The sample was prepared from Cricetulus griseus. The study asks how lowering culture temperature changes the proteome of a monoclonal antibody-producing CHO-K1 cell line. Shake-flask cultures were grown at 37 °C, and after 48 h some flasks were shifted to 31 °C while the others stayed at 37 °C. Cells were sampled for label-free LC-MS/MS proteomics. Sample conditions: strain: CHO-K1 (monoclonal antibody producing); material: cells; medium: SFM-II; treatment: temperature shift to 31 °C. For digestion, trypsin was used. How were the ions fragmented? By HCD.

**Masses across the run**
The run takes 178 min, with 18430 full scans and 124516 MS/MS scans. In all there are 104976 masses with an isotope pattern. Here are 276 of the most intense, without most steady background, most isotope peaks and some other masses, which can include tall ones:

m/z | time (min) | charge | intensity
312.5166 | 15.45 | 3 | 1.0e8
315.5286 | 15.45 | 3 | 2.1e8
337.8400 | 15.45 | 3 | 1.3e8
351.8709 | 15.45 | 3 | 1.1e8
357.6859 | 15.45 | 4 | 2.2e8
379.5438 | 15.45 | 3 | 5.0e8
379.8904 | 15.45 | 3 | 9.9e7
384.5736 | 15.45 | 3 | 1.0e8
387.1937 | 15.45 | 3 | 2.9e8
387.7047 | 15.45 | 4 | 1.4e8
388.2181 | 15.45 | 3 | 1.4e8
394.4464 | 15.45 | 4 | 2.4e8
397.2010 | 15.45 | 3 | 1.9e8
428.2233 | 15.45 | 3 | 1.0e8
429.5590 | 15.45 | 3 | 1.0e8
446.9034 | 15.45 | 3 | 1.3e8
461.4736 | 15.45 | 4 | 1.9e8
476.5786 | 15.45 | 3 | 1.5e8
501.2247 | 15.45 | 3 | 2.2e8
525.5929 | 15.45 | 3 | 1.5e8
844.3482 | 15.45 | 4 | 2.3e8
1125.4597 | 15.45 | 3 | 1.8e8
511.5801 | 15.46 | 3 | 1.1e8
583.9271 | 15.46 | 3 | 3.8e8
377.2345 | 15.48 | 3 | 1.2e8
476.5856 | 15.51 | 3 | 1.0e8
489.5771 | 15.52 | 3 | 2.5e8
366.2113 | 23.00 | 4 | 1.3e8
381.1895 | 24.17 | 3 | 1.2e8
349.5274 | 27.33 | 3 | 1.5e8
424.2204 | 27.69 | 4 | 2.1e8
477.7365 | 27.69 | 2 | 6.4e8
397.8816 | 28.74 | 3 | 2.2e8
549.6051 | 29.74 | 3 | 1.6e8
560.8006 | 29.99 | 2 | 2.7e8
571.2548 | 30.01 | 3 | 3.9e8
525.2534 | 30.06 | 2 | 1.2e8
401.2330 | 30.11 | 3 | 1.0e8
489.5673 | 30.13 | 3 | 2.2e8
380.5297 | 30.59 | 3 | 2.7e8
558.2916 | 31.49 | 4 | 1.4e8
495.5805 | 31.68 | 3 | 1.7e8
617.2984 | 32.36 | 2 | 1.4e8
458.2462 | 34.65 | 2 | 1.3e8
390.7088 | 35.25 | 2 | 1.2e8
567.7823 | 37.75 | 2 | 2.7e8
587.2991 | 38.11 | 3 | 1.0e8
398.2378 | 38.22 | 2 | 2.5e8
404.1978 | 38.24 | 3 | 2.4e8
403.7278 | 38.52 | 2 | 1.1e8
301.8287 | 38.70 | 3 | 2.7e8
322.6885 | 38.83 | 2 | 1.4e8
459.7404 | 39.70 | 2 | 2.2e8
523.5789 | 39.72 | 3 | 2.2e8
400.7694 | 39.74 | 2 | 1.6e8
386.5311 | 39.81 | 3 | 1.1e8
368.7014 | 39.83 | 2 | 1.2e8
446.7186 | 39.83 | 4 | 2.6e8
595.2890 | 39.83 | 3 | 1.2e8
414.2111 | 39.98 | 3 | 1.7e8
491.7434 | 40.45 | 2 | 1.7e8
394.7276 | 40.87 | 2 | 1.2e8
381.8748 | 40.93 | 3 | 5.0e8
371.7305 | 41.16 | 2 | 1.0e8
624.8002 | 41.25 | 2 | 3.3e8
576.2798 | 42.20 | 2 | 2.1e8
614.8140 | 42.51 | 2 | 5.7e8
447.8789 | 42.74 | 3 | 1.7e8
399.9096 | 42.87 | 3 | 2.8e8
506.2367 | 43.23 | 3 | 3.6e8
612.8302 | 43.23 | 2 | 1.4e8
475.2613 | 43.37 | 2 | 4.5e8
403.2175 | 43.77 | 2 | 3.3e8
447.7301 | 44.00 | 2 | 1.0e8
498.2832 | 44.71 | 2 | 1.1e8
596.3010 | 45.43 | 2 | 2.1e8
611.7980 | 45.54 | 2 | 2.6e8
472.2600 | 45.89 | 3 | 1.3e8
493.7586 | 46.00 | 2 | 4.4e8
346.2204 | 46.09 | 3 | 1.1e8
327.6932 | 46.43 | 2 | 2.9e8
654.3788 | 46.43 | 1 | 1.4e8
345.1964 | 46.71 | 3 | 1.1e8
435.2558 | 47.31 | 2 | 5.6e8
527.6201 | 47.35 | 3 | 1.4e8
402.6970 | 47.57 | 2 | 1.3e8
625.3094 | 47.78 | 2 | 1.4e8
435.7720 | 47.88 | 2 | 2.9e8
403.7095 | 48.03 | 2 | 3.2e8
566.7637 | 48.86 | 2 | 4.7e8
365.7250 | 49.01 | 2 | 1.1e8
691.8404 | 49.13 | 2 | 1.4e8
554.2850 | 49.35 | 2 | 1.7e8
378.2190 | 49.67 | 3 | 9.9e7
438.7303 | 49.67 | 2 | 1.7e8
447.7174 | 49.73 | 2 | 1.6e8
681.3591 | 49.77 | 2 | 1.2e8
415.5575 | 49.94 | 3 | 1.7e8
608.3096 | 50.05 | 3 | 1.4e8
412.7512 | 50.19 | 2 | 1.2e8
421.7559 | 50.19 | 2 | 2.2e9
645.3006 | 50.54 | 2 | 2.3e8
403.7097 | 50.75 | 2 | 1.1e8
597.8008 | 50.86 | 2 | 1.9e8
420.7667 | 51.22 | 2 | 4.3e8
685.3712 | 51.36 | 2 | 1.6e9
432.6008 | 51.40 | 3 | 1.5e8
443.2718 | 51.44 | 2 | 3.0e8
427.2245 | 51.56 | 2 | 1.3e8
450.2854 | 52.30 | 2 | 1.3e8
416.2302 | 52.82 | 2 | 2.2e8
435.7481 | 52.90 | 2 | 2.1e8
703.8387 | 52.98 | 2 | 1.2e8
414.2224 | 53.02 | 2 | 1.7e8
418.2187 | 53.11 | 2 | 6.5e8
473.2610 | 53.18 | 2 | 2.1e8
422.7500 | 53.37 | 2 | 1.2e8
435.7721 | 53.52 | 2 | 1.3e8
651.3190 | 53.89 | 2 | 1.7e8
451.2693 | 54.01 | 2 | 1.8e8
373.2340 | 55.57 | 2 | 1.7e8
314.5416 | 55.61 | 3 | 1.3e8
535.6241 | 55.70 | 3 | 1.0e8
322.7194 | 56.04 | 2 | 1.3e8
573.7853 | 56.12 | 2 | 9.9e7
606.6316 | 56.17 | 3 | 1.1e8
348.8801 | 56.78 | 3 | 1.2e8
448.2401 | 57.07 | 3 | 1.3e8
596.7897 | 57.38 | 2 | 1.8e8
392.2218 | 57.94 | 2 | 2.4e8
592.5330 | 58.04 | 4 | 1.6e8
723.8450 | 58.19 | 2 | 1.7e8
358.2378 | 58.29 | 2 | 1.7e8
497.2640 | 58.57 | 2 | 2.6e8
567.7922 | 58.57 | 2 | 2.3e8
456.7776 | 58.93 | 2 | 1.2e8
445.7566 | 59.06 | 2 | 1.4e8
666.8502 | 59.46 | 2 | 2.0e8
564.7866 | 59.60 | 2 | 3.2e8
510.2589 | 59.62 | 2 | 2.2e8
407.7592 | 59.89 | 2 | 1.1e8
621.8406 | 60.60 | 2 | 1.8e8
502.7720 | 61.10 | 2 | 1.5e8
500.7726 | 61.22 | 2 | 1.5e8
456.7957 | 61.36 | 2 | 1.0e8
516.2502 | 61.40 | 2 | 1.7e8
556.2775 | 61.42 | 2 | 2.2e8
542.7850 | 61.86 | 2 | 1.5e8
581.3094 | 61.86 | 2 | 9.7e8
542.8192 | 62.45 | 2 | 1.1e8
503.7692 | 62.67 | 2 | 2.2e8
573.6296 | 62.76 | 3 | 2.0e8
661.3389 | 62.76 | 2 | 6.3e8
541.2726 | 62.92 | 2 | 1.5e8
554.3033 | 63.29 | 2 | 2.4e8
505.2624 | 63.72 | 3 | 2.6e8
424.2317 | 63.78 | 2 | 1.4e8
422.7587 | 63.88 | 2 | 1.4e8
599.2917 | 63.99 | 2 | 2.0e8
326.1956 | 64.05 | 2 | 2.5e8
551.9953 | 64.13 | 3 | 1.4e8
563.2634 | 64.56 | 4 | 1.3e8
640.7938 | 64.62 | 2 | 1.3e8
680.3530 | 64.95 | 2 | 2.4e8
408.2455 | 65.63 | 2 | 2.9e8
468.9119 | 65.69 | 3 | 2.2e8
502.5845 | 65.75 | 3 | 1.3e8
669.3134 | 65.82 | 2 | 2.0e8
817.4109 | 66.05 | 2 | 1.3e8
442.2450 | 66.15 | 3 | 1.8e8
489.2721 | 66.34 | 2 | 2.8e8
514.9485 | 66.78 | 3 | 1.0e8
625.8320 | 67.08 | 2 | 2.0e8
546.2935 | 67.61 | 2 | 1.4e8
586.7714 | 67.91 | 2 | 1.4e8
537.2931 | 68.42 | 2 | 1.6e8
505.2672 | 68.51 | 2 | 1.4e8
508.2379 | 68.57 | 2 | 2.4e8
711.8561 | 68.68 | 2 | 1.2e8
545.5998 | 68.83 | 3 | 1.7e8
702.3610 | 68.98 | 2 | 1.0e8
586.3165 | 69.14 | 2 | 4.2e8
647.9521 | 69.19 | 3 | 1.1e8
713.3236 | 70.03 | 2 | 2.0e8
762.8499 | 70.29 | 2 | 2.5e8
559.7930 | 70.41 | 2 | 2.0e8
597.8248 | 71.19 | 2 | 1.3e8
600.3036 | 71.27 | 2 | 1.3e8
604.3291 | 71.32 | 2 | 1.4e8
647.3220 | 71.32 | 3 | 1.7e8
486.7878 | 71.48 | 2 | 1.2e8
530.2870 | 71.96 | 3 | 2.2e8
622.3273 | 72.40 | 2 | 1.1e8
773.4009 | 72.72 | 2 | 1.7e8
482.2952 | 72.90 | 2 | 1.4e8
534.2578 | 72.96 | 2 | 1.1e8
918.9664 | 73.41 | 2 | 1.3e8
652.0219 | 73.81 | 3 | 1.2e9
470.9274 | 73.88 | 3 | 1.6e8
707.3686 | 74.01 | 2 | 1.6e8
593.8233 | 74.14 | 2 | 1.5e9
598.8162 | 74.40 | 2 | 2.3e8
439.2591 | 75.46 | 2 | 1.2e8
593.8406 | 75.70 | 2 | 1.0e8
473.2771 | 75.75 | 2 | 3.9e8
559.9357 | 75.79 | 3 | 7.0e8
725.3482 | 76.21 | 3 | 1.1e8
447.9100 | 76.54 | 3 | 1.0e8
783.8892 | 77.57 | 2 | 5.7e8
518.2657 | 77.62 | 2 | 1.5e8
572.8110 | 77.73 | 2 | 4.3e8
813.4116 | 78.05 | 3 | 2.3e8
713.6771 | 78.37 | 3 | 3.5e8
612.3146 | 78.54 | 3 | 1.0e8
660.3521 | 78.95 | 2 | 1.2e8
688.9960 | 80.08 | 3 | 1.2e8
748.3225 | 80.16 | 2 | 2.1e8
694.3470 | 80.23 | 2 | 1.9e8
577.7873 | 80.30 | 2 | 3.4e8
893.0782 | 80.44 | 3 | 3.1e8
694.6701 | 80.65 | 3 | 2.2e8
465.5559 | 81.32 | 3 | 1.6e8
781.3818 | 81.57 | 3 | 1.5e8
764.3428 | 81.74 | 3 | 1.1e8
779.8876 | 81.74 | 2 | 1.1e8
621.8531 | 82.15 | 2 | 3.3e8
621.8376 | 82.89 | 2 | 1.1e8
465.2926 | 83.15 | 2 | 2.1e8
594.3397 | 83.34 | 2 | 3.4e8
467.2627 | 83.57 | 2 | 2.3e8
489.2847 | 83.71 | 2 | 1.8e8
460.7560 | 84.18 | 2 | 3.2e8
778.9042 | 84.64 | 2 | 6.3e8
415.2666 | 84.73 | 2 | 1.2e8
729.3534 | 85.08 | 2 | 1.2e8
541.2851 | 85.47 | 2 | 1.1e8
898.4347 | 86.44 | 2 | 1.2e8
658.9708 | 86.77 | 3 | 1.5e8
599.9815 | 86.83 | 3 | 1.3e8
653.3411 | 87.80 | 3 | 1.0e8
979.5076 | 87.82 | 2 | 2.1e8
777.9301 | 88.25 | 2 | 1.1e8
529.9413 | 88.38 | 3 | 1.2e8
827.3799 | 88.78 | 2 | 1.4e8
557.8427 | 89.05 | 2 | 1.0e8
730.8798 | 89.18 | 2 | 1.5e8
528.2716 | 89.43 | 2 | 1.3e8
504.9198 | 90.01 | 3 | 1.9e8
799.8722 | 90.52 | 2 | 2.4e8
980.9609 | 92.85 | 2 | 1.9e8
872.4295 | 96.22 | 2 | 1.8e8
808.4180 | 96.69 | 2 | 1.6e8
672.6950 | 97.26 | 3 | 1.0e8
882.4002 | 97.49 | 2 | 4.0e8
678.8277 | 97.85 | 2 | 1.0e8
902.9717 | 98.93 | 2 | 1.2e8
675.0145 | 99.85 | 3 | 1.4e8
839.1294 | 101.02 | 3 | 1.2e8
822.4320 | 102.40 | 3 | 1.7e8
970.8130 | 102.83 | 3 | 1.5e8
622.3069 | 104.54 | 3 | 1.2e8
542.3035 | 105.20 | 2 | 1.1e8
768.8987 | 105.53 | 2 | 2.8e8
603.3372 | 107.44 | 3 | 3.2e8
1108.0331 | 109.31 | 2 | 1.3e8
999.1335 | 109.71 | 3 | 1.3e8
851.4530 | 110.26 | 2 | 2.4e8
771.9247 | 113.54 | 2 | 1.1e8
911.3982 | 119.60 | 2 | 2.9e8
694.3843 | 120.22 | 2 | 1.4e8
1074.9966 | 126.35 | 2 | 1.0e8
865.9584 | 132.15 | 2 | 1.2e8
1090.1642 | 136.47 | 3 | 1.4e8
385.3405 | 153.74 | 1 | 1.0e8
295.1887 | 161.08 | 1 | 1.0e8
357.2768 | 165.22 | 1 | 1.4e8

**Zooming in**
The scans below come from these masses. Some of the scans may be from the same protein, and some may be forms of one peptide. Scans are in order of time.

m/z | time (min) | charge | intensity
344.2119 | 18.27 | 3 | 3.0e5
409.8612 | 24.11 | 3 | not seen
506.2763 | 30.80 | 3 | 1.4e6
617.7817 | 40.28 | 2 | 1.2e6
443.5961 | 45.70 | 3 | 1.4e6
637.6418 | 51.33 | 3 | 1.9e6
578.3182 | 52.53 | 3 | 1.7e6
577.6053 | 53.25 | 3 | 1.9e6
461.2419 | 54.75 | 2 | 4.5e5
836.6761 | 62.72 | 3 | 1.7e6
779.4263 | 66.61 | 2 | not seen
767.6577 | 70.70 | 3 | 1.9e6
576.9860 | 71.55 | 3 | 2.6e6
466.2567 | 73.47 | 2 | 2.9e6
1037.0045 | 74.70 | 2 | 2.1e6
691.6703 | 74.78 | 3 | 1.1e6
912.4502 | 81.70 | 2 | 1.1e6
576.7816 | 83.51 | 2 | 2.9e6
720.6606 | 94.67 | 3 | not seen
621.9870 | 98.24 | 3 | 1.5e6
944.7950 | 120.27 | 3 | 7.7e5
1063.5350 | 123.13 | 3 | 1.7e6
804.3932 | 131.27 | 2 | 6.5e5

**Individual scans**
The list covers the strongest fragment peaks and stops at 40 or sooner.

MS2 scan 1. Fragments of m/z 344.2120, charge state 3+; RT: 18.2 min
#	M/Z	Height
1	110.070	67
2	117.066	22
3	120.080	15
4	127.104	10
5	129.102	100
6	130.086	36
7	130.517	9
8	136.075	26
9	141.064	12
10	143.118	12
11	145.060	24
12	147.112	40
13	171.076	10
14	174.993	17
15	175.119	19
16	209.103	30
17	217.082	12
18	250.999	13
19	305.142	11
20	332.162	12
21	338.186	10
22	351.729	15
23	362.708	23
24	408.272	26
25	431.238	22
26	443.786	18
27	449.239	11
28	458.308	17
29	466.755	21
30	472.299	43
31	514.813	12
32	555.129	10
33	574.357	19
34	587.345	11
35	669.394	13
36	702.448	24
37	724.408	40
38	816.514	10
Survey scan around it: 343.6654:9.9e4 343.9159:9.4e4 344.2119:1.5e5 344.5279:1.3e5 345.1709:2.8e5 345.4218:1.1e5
Peptide candidates: {"SGAIKDALKK": "99%"}
From: Kinectin 1 (Ktn1, A0A8C2MDD5)
Matched peaks: 117.07 a2, 129.10 y1-H2O, 130.09 y1-NH3, 145.06 b2, 147.11 y1, 351.73 y6^2, 408.27 y7^2, 443.79 y8^2, 472.30 y9^2, 574.36 y5, 702.45 y6

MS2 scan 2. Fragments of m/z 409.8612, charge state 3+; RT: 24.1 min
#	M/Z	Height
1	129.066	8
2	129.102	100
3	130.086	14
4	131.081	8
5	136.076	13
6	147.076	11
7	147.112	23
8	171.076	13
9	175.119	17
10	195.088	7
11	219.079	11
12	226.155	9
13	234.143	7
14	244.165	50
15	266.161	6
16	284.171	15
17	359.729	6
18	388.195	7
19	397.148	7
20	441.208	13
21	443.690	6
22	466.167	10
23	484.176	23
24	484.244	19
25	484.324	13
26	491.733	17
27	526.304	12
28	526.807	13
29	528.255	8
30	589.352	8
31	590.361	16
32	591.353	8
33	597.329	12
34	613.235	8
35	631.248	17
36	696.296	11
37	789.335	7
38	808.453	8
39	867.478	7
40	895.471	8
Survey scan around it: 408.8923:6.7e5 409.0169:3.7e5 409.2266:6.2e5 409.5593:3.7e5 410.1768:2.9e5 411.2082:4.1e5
Peptide candidates: {"HGSDSFLAEHK": "99%"}
From: peptidylprolyl isomerase (Fkbp3, A0A8C2MYU6)
Matched peaks: 129.10 y1-H2O, 130.09 y1-NH3, 147.11 y1, 195.09 b2, 266.16 y2-H2O, 284.17 y2, 397.15 b4, 466.17 b5-H2O, 484.18 b5, 484.24 y4, 597.33 y5, 613.24 b6-H2O, 631.25 b6

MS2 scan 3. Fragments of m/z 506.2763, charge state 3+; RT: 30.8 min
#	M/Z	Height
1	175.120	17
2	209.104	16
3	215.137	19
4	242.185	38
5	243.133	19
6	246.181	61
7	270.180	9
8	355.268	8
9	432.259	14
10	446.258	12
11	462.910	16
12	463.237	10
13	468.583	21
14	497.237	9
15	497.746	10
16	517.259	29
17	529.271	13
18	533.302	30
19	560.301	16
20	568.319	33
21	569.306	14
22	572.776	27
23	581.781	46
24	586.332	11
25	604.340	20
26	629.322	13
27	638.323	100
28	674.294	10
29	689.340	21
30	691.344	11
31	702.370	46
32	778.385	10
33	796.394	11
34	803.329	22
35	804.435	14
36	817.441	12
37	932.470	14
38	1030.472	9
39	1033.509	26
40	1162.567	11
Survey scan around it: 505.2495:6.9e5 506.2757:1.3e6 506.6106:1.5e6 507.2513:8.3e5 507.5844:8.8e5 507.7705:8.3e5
Peptide candidates: {"LKIETDKENAEVK": "99%"}
From: Kinectin 1 (Ktn1, A0A8C2MDD5)
Matched peaks: 215.14 IE-CO internal, 242.19 b2, 243.13 IE internal, 246.18 y2, 355.27 b3, 446.26 y4, 468.58 y12^3, 517.26 y9^2, 560.30 y5, 572.78 y10-H2O^2, 581.78 y10^2, 629.32 y11-H2O^2, 638.32 y11^2, 689.34 y6, 702.37 y12^2, 817.44 y7, 932.47 y8, 1033.51 y9

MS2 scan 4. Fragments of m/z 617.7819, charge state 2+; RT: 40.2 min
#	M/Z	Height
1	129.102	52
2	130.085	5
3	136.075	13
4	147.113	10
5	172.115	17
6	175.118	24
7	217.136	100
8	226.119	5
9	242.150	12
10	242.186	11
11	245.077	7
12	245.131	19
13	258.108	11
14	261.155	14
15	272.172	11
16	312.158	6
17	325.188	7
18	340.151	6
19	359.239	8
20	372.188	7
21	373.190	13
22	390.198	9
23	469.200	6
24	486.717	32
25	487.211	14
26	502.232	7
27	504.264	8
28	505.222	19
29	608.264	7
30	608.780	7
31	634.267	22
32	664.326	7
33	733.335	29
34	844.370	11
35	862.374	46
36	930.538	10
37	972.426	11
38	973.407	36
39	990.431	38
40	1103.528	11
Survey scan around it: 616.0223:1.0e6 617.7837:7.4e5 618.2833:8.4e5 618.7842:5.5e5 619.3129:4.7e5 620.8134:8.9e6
Peptide candidates: {"MLQEVEDENK": "99%"}
From: Kinectin 1 (Ktn1, A0A8C2MDD5)
Matched peaks: 129.10 y1-H2O, 130.09 y1-NH3, 147.11 y1, 217.14 a2, 242.15 LQ internal, 245.08 ED internal, 245.13 b2, 258.11 QE internal, 261.16 y2, 372.19 y3-H2O, 373.19 b3, 390.20 y3, 486.72 y8-H2O^2, 487.21 y4-H2O, 502.23 b4, 505.22 y4, 608.78 parent-H2O^2, 634.27 y5, 733.34 y6, 844.37 y7-H2O, 862.37 y7, 972.43 y8-H2O, 973.41 y8-NH3, 990.43 y8, 1103.53 y9

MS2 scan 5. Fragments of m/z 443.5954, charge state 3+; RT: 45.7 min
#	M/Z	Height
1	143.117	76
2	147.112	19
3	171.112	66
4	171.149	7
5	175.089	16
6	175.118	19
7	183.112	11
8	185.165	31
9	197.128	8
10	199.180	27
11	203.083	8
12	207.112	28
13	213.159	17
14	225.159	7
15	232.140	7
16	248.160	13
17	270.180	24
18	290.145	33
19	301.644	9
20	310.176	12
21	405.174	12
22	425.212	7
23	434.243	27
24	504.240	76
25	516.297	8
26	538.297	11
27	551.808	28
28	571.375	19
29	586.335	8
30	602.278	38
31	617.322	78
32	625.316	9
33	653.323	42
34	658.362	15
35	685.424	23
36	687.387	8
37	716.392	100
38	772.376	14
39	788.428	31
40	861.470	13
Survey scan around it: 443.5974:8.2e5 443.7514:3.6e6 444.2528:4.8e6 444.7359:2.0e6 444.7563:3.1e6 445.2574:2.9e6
Peptide candidates: {"LLAAVKEDAAVTK": "90%"}
From: Kinectin 1 (Ktn1, A0A8C2MDD5)
Matched peaks: 147.11 y1, 199.18 a2, 248.16 y2, 516.30 y10^2, 551.81 y11^2, 861.47 y8

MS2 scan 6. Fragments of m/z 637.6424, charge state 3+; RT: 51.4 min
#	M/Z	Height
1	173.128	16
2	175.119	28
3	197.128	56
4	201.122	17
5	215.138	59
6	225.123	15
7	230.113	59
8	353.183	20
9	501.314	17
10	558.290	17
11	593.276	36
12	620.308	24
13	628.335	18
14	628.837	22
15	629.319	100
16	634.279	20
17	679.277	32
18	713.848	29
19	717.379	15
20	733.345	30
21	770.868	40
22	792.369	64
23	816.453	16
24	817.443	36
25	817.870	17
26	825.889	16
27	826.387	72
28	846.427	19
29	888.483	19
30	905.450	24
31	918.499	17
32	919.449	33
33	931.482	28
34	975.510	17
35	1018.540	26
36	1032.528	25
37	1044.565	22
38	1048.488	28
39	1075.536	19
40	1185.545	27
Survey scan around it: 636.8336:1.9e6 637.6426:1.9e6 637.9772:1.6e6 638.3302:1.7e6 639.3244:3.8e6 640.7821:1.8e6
Peptide candidates: {"EIQNGAIHESDSENVLR": "99%"}
From: Kinectin 1 (Ktn1, A0A8C2MDD5)
Matched peaks: 175.12 y1, 215.14 a2, 225.12 b2-H2O, 353.18 b3-H2O, 501.31 y4, 593.28 y10^2, 713.85 y13^2, 770.87 y14^2, 825.89 y15-H2O^2, 826.39 y15-NH3^2, 919.45 y8, 1048.49 y9, 1185.55 y10
Further peaks fit a co-eluting peptide: TVTQLVAEDGSR, 2+, precursor 638.33. Ions: 201.12 b2, 634.28 y6, 733.35 y7, 846.43 y8, 1075.54 y10

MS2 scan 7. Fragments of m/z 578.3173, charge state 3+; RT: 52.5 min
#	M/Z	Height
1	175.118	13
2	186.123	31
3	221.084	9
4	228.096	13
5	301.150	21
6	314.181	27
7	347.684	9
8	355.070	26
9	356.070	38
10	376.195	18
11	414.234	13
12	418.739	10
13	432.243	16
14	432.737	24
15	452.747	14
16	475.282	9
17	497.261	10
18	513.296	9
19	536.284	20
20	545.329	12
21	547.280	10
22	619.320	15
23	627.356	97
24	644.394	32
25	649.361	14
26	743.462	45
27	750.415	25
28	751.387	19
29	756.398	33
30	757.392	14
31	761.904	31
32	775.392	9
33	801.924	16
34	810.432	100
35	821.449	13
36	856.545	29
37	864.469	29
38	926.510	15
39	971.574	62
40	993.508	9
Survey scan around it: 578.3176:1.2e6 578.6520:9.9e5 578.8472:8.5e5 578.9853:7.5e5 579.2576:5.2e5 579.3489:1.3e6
Peptide candidates: {"LPSRPGAQGIEPQNLR": "90%"}
From: Transcriptional repressor beta isoform 1 (H671_1g1482, A0A061ILZ3)
Matched peaks: 175.12 y1, 314.18 y5^2, 432.74 b9^2, 627.36 y5, 756.40 y6, 761.90 y14^2, 801.92 y15-NH3^2, 810.43 y15^2, 864.47 b9, 926.51 y8
Further peaks fit a co-eluting peptide: GKDIVVLGVEK, 2+, precursor 578.85. Ions: 186.12 b2, 301.15 b3, 414.23 b4, 432.24 y4, 545.33 y5, 644.39 y6, 743.46 y7, 856.55 y8, 971.57 y9

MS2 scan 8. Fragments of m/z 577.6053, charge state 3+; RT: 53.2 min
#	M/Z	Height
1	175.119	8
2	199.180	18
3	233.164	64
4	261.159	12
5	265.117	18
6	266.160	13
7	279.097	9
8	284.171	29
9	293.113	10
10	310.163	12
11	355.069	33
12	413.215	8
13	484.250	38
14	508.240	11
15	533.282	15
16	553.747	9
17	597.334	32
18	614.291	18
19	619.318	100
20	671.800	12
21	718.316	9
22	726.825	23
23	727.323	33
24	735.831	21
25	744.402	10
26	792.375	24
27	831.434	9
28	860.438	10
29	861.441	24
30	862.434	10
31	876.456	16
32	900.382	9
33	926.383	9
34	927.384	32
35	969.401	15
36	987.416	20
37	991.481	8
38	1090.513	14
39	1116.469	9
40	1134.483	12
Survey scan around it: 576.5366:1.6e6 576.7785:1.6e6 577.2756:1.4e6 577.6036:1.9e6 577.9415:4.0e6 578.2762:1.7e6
Relative to scan 2, this peptide measures about 503.23 Da heavier. The peaks in common include scan 2's y2, y4 and y5. Moved by the same mass: that scan's b4 to 900.38 (b8 here), b5 to 987.42 (b9 here), b6 to 1134.48 (b10 here).
Peptide candidates: {"FLQDHGSDSFLAEHK": "99%"}
From: peptidylprolyl isomerase (Fkbp3, A0A8C2MYU6)
Matched peaks: 233.16 a2, 261.16 b2, 266.16 y2-H2O, 284.17 y2, 413.22 y3, 484.25 y4, 508.24 y9-H2O^2, 597.33 y5, 614.29 y11^2, 671.80 y12^2, 726.83 y13-H2O^2, 727.32 y13-NH3^2, 735.83 y13^2, 744.40 y6, 792.38 y14^2, 831.43 y7, 900.38 b8, 969.40 b9-H2O, 987.42 b9, 1090.51 y10, 1116.47 b10-H2O, 1134.48 b10

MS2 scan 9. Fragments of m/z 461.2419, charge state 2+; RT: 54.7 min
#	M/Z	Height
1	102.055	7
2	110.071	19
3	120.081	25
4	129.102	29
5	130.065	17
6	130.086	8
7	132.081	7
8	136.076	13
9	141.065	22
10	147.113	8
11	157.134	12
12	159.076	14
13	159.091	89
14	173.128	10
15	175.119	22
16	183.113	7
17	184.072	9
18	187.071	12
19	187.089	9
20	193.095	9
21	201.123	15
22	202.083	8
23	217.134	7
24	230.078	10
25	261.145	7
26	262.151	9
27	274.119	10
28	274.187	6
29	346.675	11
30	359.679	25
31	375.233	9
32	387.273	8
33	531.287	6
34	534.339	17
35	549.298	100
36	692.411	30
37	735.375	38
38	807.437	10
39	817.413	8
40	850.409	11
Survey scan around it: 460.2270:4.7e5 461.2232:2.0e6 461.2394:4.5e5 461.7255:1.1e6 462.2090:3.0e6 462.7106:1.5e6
Peptide candidates: {"NDGTFLVR": "99%"}
From: KDEL motif-containing protein 2 (Poglut3, A0A061I344)
Matched peaks: 120.08 immonium F, 175.12 y1, 202.08 a2, 230.08 b2, 274.19 y2, 387.27 y3, 534.34 y4, 692.41 y6, 807.44 y7
Further peaks fit a co-eluting peptide: ADWSSLSR, 2+, precursor 461.22. Ions: 187.07 b2, 262.15 y2, 375.23 y3, 549.30 y5, 735.38 y6, 850.41 y7

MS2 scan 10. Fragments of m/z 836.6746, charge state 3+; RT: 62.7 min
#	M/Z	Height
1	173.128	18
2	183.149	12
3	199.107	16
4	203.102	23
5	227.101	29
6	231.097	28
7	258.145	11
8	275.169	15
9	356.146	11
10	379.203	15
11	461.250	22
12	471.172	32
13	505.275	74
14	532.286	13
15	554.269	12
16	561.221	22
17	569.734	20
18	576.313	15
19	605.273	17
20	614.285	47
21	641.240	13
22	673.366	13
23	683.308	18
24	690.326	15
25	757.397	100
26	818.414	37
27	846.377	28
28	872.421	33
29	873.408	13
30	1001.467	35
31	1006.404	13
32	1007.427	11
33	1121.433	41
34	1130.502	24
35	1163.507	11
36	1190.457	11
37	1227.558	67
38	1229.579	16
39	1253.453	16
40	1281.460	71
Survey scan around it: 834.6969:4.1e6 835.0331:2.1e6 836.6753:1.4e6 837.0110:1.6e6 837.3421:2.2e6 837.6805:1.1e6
Peptide candidates: {"GPVYHEYC(cam)DC(cam)PEEDPQAWQK": "99%"}
From: KDEL motif-containing protein 2 (Poglut3, A0A061I344)
Matched peaks: 199.11 PE-CO internal, 227.10 PE internal, 258.15 y2-NH3, 275.17 y2, 356.15 PEE internal, 379.20 y6^2, 461.25 y3, 471.17 PEED internal, 532.29 y4, 554.27 b5, 561.22 b9^2, 605.27 y10-H2O^2, 614.29 y10^2, 641.24 b10^2, 683.31 b6, 757.40 y6, 846.38 b7, 872.42 y7, 1001.47 y8, 1006.40 b8, 1121.43 b9, 1130.50 y9, 1227.56 y10, 1281.46 b10

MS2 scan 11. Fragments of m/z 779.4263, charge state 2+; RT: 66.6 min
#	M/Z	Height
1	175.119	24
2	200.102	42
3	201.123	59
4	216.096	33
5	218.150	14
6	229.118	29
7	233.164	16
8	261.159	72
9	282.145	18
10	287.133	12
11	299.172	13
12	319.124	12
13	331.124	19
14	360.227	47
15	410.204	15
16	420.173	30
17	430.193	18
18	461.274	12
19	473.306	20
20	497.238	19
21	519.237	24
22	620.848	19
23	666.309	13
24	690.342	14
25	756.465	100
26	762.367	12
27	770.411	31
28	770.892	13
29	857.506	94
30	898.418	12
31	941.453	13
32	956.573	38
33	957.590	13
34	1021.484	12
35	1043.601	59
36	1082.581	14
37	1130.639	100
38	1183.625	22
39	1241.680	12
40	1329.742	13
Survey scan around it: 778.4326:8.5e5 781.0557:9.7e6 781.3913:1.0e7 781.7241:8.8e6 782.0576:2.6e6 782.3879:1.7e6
Peptide candidates: {"EVAQSSVTPSVINVK": "99%"}
From: 5-aminolevulinate synthase (Alas1, A0A8C2LBK4)
Matched peaks: 200.10 AQ internal, 201.12 a2, 216.10 QS internal, 229.12 b2, 282.15 b3-H2O, 287.13 AQS internal, 299.17 VAQ internal, 360.23 y3, 410.20 b4-H2O, 473.31 y4, 497.24 b5-H2O, 620.85 y12-H2O^2, 756.47 y7, 770.41 parent-H2O^2, 857.51 y8, 956.57 y9, 1043.60 y10, 1130.64 y11, 1241.68 y12-NH3, 1329.74 y13

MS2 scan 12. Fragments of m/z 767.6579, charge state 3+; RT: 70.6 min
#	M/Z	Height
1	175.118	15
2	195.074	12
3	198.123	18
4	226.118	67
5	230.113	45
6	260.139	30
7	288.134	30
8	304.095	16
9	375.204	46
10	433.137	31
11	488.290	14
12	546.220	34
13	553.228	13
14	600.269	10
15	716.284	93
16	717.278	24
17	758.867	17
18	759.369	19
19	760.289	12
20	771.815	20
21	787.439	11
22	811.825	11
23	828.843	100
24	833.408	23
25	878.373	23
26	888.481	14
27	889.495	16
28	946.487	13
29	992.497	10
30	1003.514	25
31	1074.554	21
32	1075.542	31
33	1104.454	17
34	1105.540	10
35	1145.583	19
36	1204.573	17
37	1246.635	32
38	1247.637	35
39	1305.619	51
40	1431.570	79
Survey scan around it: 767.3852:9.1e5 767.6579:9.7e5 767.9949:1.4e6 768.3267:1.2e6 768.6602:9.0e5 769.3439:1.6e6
Peptide candidates: {"DGMELVPQPDDGTSVC(cam)QC(cam)HR": "90%"}
From: KDEL motif-containing protein 2 (Poglut3, A0A061I344)
Matched peaks: 175.12 y1, 198.12 PQ-CO internal, 226.12 PQ internal, 304.10 b3, 433.14 b4, 546.22 b5, 600.27 y4, 716.28 y12^2, 760.29 y5, 828.84 y14^2, 878.37 y15^2, 1104.45 y9, 1431.57 y12
Further peaks fit a co-eluting peptide: TWTAADTAAQITQR, 2+, precursor 767.38. Ions: 288.13 b2, 787.44 y7, 888.48 y8, 1003.51 y9, 1074.55 y10, 1145.58 y11, 1246.64 y12

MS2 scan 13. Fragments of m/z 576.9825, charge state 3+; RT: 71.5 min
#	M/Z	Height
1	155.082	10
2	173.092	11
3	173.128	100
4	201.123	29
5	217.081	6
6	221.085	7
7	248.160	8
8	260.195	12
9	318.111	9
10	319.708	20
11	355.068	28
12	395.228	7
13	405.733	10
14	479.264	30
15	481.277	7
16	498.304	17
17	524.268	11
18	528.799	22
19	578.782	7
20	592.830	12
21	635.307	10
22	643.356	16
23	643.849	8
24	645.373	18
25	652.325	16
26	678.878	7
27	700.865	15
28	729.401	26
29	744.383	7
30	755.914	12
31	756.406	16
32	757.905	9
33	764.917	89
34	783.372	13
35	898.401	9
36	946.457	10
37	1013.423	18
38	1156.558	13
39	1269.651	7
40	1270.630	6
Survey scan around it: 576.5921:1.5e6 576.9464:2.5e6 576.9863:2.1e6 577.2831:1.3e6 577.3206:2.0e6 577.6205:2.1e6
Peptide candidates: {"SLATTRPTVNAEDLLK": "90%"}
From: vesicle-fusing ATPase (Vps4a, A0A8C2QHU6)
Matched peaks: 155.08 AT-H2O internal, 173.09 AT internal, 173.13 a2, 201.12 b2, 260.20 y2, 405.73 b8-H2O^2, 678.88 y12^2, 729.40 y13^2, 755.91 y14-H2O^2, 756.41 y14-NH3^2, 764.92 y14^2

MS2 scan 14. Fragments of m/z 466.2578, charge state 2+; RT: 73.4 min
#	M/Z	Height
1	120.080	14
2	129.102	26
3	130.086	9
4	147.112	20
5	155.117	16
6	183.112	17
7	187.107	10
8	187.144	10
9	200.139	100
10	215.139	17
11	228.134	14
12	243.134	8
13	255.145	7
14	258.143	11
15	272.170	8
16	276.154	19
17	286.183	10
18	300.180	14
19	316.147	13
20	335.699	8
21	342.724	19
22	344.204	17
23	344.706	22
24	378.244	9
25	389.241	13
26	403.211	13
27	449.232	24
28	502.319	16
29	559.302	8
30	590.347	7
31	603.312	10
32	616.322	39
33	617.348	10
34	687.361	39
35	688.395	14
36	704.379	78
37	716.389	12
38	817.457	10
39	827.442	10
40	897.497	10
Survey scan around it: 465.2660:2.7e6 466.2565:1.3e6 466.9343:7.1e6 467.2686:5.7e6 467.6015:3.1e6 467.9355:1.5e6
Peptide candidates: {"NLSDLLEK": "99%"}
From: KDEL motif-containing protein 2 (Poglut3, A0A061I344)
Matched peaks: 129.10 y1-H2O, 130.09 y1-NH3, 147.11 y1, 200.14 a2, 215.14 LE-CO internal, 228.13 b2, 243.13 LE internal, 258.14 y2-H2O, 276.15 y2, 316.15 LSD internal, 389.24 y3, 502.32 y4, 617.35 y5, 704.38 y6, 817.46 y7

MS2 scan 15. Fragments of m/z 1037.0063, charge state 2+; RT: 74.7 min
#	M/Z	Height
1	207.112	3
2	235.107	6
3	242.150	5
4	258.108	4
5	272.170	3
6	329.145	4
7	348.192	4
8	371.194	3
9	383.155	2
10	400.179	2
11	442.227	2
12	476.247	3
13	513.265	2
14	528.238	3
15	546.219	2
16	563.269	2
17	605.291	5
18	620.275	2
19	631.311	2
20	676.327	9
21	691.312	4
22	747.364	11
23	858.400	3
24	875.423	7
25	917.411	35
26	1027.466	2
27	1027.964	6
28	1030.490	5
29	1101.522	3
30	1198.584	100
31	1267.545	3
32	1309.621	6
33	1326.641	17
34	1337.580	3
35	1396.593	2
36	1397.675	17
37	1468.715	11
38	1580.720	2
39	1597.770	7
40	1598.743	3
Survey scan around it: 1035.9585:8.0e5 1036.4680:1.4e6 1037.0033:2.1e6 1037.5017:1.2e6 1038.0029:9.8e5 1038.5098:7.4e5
Peptide candidates: {"AYLQEAAQPALPEAC(cam)STPR": "99%"}
From: Kinectin 1 (Ktn1, A0A8C2MDD5)
Matched peaks: 207.11 a2, 235.11 b2, 242.15 LQ internal, 258.11 QE internal, 272.17 y2, 329.15 QEA internal, 348.19 b3, 371.19 LQE internal, 400.18 QEAA internal, 442.23 LQEA internal, 476.25 b4, 605.29 b5, 620.28 y5, 676.33 b6, 691.31 y6, 747.36 b7, 858.40 b8-NH3, 875.42 b8, 917.41 y8, 1030.49 y9, 1101.52 y10, 1198.58 y11, 1309.62 y12-NH3, 1326.64 y12, 1397.68 y13, 1468.72 y14, 1580.72 y15-NH3, 1597.77 y15

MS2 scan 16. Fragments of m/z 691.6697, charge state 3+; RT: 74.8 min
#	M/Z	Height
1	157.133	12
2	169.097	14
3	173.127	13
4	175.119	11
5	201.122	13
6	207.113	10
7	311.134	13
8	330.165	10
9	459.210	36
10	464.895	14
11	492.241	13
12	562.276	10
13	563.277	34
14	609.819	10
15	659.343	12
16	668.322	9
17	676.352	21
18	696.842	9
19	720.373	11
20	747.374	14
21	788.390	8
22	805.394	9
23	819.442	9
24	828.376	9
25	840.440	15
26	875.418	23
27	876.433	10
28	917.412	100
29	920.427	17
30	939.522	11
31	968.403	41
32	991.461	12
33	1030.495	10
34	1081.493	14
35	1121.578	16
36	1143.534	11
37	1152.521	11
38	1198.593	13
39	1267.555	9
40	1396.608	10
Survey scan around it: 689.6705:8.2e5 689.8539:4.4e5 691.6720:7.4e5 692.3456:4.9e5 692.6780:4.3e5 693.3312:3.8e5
Same neutral mass as scan 15, in a different charge state and at about the same time. Shared peaks include scan 15's b8, y8, y9 and y11.
Peptide candidates: {"AYLQEAAQPALPEAC(cam)STPR": "90%"}
From: Kinectin 1 (Ktn1, A0A8C2MDD5)
Matched peaks: 175.12 y1, 207.11 a2, 459.21 y8^2, 875.42 b8, 917.41 y8, 1030.50 y9, 1198.59 y11

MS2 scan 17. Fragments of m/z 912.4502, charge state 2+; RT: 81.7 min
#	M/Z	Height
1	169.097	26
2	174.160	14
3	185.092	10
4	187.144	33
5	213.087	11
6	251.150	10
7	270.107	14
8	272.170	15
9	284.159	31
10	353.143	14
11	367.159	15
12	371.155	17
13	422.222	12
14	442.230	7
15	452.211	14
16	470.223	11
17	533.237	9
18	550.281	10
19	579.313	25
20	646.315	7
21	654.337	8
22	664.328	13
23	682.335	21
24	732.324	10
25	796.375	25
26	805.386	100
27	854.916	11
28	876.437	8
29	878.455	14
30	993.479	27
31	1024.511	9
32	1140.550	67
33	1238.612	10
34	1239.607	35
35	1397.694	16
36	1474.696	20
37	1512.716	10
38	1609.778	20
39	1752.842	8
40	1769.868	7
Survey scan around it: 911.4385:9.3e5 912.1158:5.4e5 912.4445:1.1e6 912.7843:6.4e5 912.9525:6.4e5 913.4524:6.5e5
Peptide candidates: {"TLPDGTVFDTNIQTSSK": "98%"}
From: peptidylprolyl isomerase (Fkbp3, A0A8C2MYU6)
Matched peaks: 185.09 PD-CO internal, 187.14 a2, 213.09 PD internal, 270.11 PDG internal, 371.16 PDGT internal, 422.22 y4, 470.22 PDGTV internal, 550.28 y5, 796.38 y15-H2O^2, 805.39 y15^2, 878.46 y8, 993.48 y9, 1140.55 y10, 1239.61 y11, 1397.69 y13, 1512.72 y14, 1609.78 y15

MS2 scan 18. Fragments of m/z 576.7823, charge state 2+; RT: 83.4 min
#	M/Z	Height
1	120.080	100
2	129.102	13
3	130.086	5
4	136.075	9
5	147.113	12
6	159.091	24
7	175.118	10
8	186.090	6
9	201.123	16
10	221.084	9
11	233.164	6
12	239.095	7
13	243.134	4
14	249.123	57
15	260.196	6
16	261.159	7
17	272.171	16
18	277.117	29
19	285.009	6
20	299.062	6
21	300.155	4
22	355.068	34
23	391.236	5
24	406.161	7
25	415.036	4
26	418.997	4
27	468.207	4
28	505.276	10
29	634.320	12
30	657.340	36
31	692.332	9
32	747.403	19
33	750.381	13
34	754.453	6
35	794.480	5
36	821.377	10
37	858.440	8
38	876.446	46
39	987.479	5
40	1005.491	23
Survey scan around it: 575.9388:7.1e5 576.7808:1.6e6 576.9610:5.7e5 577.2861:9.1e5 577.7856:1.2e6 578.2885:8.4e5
Peptide candidates: {"FEELENMLK": "99%"}
From: Kinectin 1 (Ktn1, A0A8C2MDD5)
Matched peaks: 120.08 immonium F, 129.10 y1-H2O, 130.09 y1-NH3, 147.11 y1, 243.13 EL internal, 249.12 a2, 260.20 y2, 277.12 b2, 391.24 y3, 406.16 b3, 505.28 y4, 634.32 y5, 747.40 y6, 858.44 y7-H2O, 876.45 y7, 987.48 y8-H2O, 1005.49 y8

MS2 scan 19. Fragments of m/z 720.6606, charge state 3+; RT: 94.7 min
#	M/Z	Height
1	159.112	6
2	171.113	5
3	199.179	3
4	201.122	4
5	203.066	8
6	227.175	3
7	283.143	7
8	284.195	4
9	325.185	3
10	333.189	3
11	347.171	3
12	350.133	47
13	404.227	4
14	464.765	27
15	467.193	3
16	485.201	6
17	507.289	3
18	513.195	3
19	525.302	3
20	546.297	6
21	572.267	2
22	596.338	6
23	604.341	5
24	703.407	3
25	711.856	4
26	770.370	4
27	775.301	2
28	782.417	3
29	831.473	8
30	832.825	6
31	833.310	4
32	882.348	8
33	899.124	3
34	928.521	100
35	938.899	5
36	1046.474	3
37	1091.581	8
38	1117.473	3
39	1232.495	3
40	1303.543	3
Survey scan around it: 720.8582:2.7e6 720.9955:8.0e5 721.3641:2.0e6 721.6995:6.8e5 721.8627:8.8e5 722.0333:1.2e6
Peptide candidates: unassigned

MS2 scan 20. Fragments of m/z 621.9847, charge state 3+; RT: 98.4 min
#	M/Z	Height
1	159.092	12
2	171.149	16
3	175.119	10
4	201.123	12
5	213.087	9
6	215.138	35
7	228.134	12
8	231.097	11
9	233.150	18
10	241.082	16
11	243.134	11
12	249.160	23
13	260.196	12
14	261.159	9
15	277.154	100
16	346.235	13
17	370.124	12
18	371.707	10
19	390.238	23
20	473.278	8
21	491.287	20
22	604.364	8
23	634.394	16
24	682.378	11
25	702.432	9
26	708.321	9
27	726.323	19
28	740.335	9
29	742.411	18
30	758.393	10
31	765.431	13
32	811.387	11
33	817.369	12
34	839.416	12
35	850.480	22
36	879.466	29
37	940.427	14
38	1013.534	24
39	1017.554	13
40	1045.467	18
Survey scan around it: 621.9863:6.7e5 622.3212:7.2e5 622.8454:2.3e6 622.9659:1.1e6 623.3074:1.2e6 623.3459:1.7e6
Peptide candidates: {"EEELKDIQNMNFLLK": "90%"}
From: Kinectin 1 (Ktn1, A0A8C2MDD5)
Matched peaks: 231.10 a2, 241.08 b2-H2O, 260.20 y2, 370.12 b3-H2O, 634.39 y5, 682.38 y11^2, 726.32 b6-H2O, 765.43 y6, 839.42 b7-H2O, 879.47 y7

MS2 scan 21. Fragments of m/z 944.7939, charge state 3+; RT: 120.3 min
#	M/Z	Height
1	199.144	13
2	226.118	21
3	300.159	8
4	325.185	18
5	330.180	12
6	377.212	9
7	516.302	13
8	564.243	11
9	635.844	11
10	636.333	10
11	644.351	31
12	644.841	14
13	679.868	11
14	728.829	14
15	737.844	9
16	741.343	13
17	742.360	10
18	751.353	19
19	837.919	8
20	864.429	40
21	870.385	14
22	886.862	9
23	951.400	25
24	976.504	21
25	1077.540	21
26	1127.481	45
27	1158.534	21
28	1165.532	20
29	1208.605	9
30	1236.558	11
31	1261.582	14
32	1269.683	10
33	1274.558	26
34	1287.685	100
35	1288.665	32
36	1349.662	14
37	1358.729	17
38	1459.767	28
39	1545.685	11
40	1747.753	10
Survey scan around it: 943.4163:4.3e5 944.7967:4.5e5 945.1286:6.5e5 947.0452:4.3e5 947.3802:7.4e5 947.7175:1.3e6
Peptide candidates: {"LPDASAGEEEQFVTAPLNVLDTSSSVR": "90%"}
From: Kinectin 1 (Ktn1, A0A8C2MDD5)
Matched peaks: 325.19 PLN internal, 635.84 y12-NH3^2, 636.33 y6, 644.35 y12^2, 679.87 y13^2, 741.34 b8, 751.35 y7, 864.43 y8, 870.39 b9, 1077.54 y10, 1127.48 b11, 1269.68 y12-H2O, 1274.56 b12, 1287.69 y12, 1358.73 y13, 1459.77 y14, 1545.69 b15

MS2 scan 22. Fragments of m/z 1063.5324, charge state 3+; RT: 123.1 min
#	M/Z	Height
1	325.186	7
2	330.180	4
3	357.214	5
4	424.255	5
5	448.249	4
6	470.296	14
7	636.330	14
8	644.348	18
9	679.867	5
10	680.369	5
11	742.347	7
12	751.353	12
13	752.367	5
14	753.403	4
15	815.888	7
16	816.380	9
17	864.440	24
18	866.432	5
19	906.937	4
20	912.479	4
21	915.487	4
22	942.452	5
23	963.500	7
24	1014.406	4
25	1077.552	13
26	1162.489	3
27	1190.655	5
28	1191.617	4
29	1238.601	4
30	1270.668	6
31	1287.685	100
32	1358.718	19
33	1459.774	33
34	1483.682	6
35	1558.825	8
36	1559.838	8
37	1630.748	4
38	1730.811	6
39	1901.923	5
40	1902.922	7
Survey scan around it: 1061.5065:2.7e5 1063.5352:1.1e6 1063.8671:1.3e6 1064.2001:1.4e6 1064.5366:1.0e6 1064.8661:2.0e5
Compared with scan 21, this peptide measures about 356.22 Da heavier. Shared peaks include scan 21's y7, y8, y10, y12, y12^2, y13, y13^2 and y14. Moved by the same mass: scan 21's b11 to 1483.68 (b14 here), b12 to 1630.75 (b15 here), b15 to 1901.92 (b18 here).
Peptide candidates: {"DLKLPDASAGEEEQFVTAPLNVLDTSSSVR": "99%"}
From: Kinectin 1 (Ktn1, A0A8C2MDD5)
Matched peaks: 325.19 PLN internal, 357.21 b3, 424.26 PLNV internal, 448.25 y4, 470.30 b4, 636.33 y6, 644.35 y12^2, 679.87 y13^2, 680.37 y13^2 13C, 742.35 b14^2, 751.35 y7, 753.40 b7, 815.89 b15^2, 864.44 y8, 906.94 b17-H2O^2, 942.45 b18-H2O^2, 963.50 y9, 1077.55 y10, 1190.66 y11, 1270.67 y12-NH3, 1287.69 y12, 1358.72 y13, 1459.77 y14, 1483.68 b14, 1558.83 y15, 1559.84 y15 13C, 1630.75 b15, 1901.92 b18, 1902.92 b18 13C

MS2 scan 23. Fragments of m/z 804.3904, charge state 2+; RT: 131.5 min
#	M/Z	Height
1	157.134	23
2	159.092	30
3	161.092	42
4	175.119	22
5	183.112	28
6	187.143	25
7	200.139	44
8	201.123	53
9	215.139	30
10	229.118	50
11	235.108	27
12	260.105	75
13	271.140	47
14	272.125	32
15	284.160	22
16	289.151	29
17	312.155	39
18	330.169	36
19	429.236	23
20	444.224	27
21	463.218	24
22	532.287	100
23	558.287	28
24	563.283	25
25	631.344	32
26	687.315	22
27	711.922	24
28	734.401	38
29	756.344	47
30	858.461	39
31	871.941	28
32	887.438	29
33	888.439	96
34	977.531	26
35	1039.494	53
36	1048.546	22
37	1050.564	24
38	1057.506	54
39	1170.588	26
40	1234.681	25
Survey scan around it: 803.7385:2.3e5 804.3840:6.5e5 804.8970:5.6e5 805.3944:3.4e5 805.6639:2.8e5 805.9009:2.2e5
Peptide candidates: {"LSEVEESISTLMQAA": "99%"}
From: COMM domain-containing protein 1 (Commd1, G3HDR1)
Matched peaks: 161.09 y2, 183.11 b2-H2O, 201.12 b2, 271.14 y3-H2O, 272.13 y3-NH3, 289.15 y3, 312.16 b3-H2O, 330.17 b3, 429.24 b4, 558.29 b5, 687.32 b6, 756.34 b7-H2O, 887.44 b8, 1057.51 b10-H2O, 1170.59 b11-H2O

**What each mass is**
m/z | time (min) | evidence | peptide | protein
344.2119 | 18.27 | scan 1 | SGAIKDALKK | Ktn1
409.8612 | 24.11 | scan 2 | HGSDSFLAEHK | Fkbp3
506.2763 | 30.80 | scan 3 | LKIETDKENAEVK | Ktn1
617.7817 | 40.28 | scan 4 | MLQEVEDENK | Ktn1
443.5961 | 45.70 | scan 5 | LLAAVKEDAAVTK | Ktn1
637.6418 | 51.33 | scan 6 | EIQNGAIHESDSENVLR | Ktn1
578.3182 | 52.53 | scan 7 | LPSRPGAQGIEPQNLR | Transcriptional repressor beta isoform 1 (A0A061ILZ3)
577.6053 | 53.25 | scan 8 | FLQDHGSDSFLAEHK | Fkbp3
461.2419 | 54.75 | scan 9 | NDGTFLVR | Poglut3
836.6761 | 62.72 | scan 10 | GPVYHEYC(cam)DC(cam)PEEDPQAWQK | Poglut3
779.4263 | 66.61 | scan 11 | EVAQSSVTPSVINVK | Alas1
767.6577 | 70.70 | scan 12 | DGMELVPQPDDGTSVC(cam)QC(cam)HR | Poglut3
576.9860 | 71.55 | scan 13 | SLATTRPTVNAEDLLK | Vps4a
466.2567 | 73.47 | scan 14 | NLSDLLEK | Poglut3
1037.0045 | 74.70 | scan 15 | AYLQEAAQPALPEAC(cam)STPR | Ktn1
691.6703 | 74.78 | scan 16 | AYLQEAAQPALPEAC(cam)STPR | Ktn1
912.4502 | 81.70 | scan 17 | TLPDGTVFDTNIQTSSK | Fkbp3
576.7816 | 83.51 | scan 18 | FEELENMLK | Ktn1
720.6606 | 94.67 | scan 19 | unlabelled | -
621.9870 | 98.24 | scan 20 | EEELKDIQNMNFLLK | Ktn1
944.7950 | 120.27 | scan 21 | LPDASAGEEEQFVTAPLNVLDTSSSVR | Ktn1
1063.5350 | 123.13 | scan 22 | DLKLPDASAGEEEQFVTAPLNVLDTSSSVR | Ktn1
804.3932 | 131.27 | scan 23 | LSEVEESISTLMQAA | Commd1

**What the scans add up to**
- Scans 1, 3, 4, 5, 6, 15, 16, 18, 20, 21 and 22: 10 peptides of Kinectin 1 (Ktn1, A0A8C2MDD5). These scans cover residues 66-112, 271-283, 312-321, 340-352, 634-648, 909-936 and 962-971 of its 1350 residues.
- Scans 2, 8 and 17: 3 peptides of peptidylprolyl isomerase (Fkbp3, A0A8C2MYU6). These scans cover residues 28-42 and 138-154 of its 224 residues.
- Scans 9, 10, 12 and 14: 4 peptides of KDEL motif-containing protein 2 (Poglut3, A0A061I344). These scans cover residues 95-102, 133-152, 419-426 and 480-499 of its 507 residues.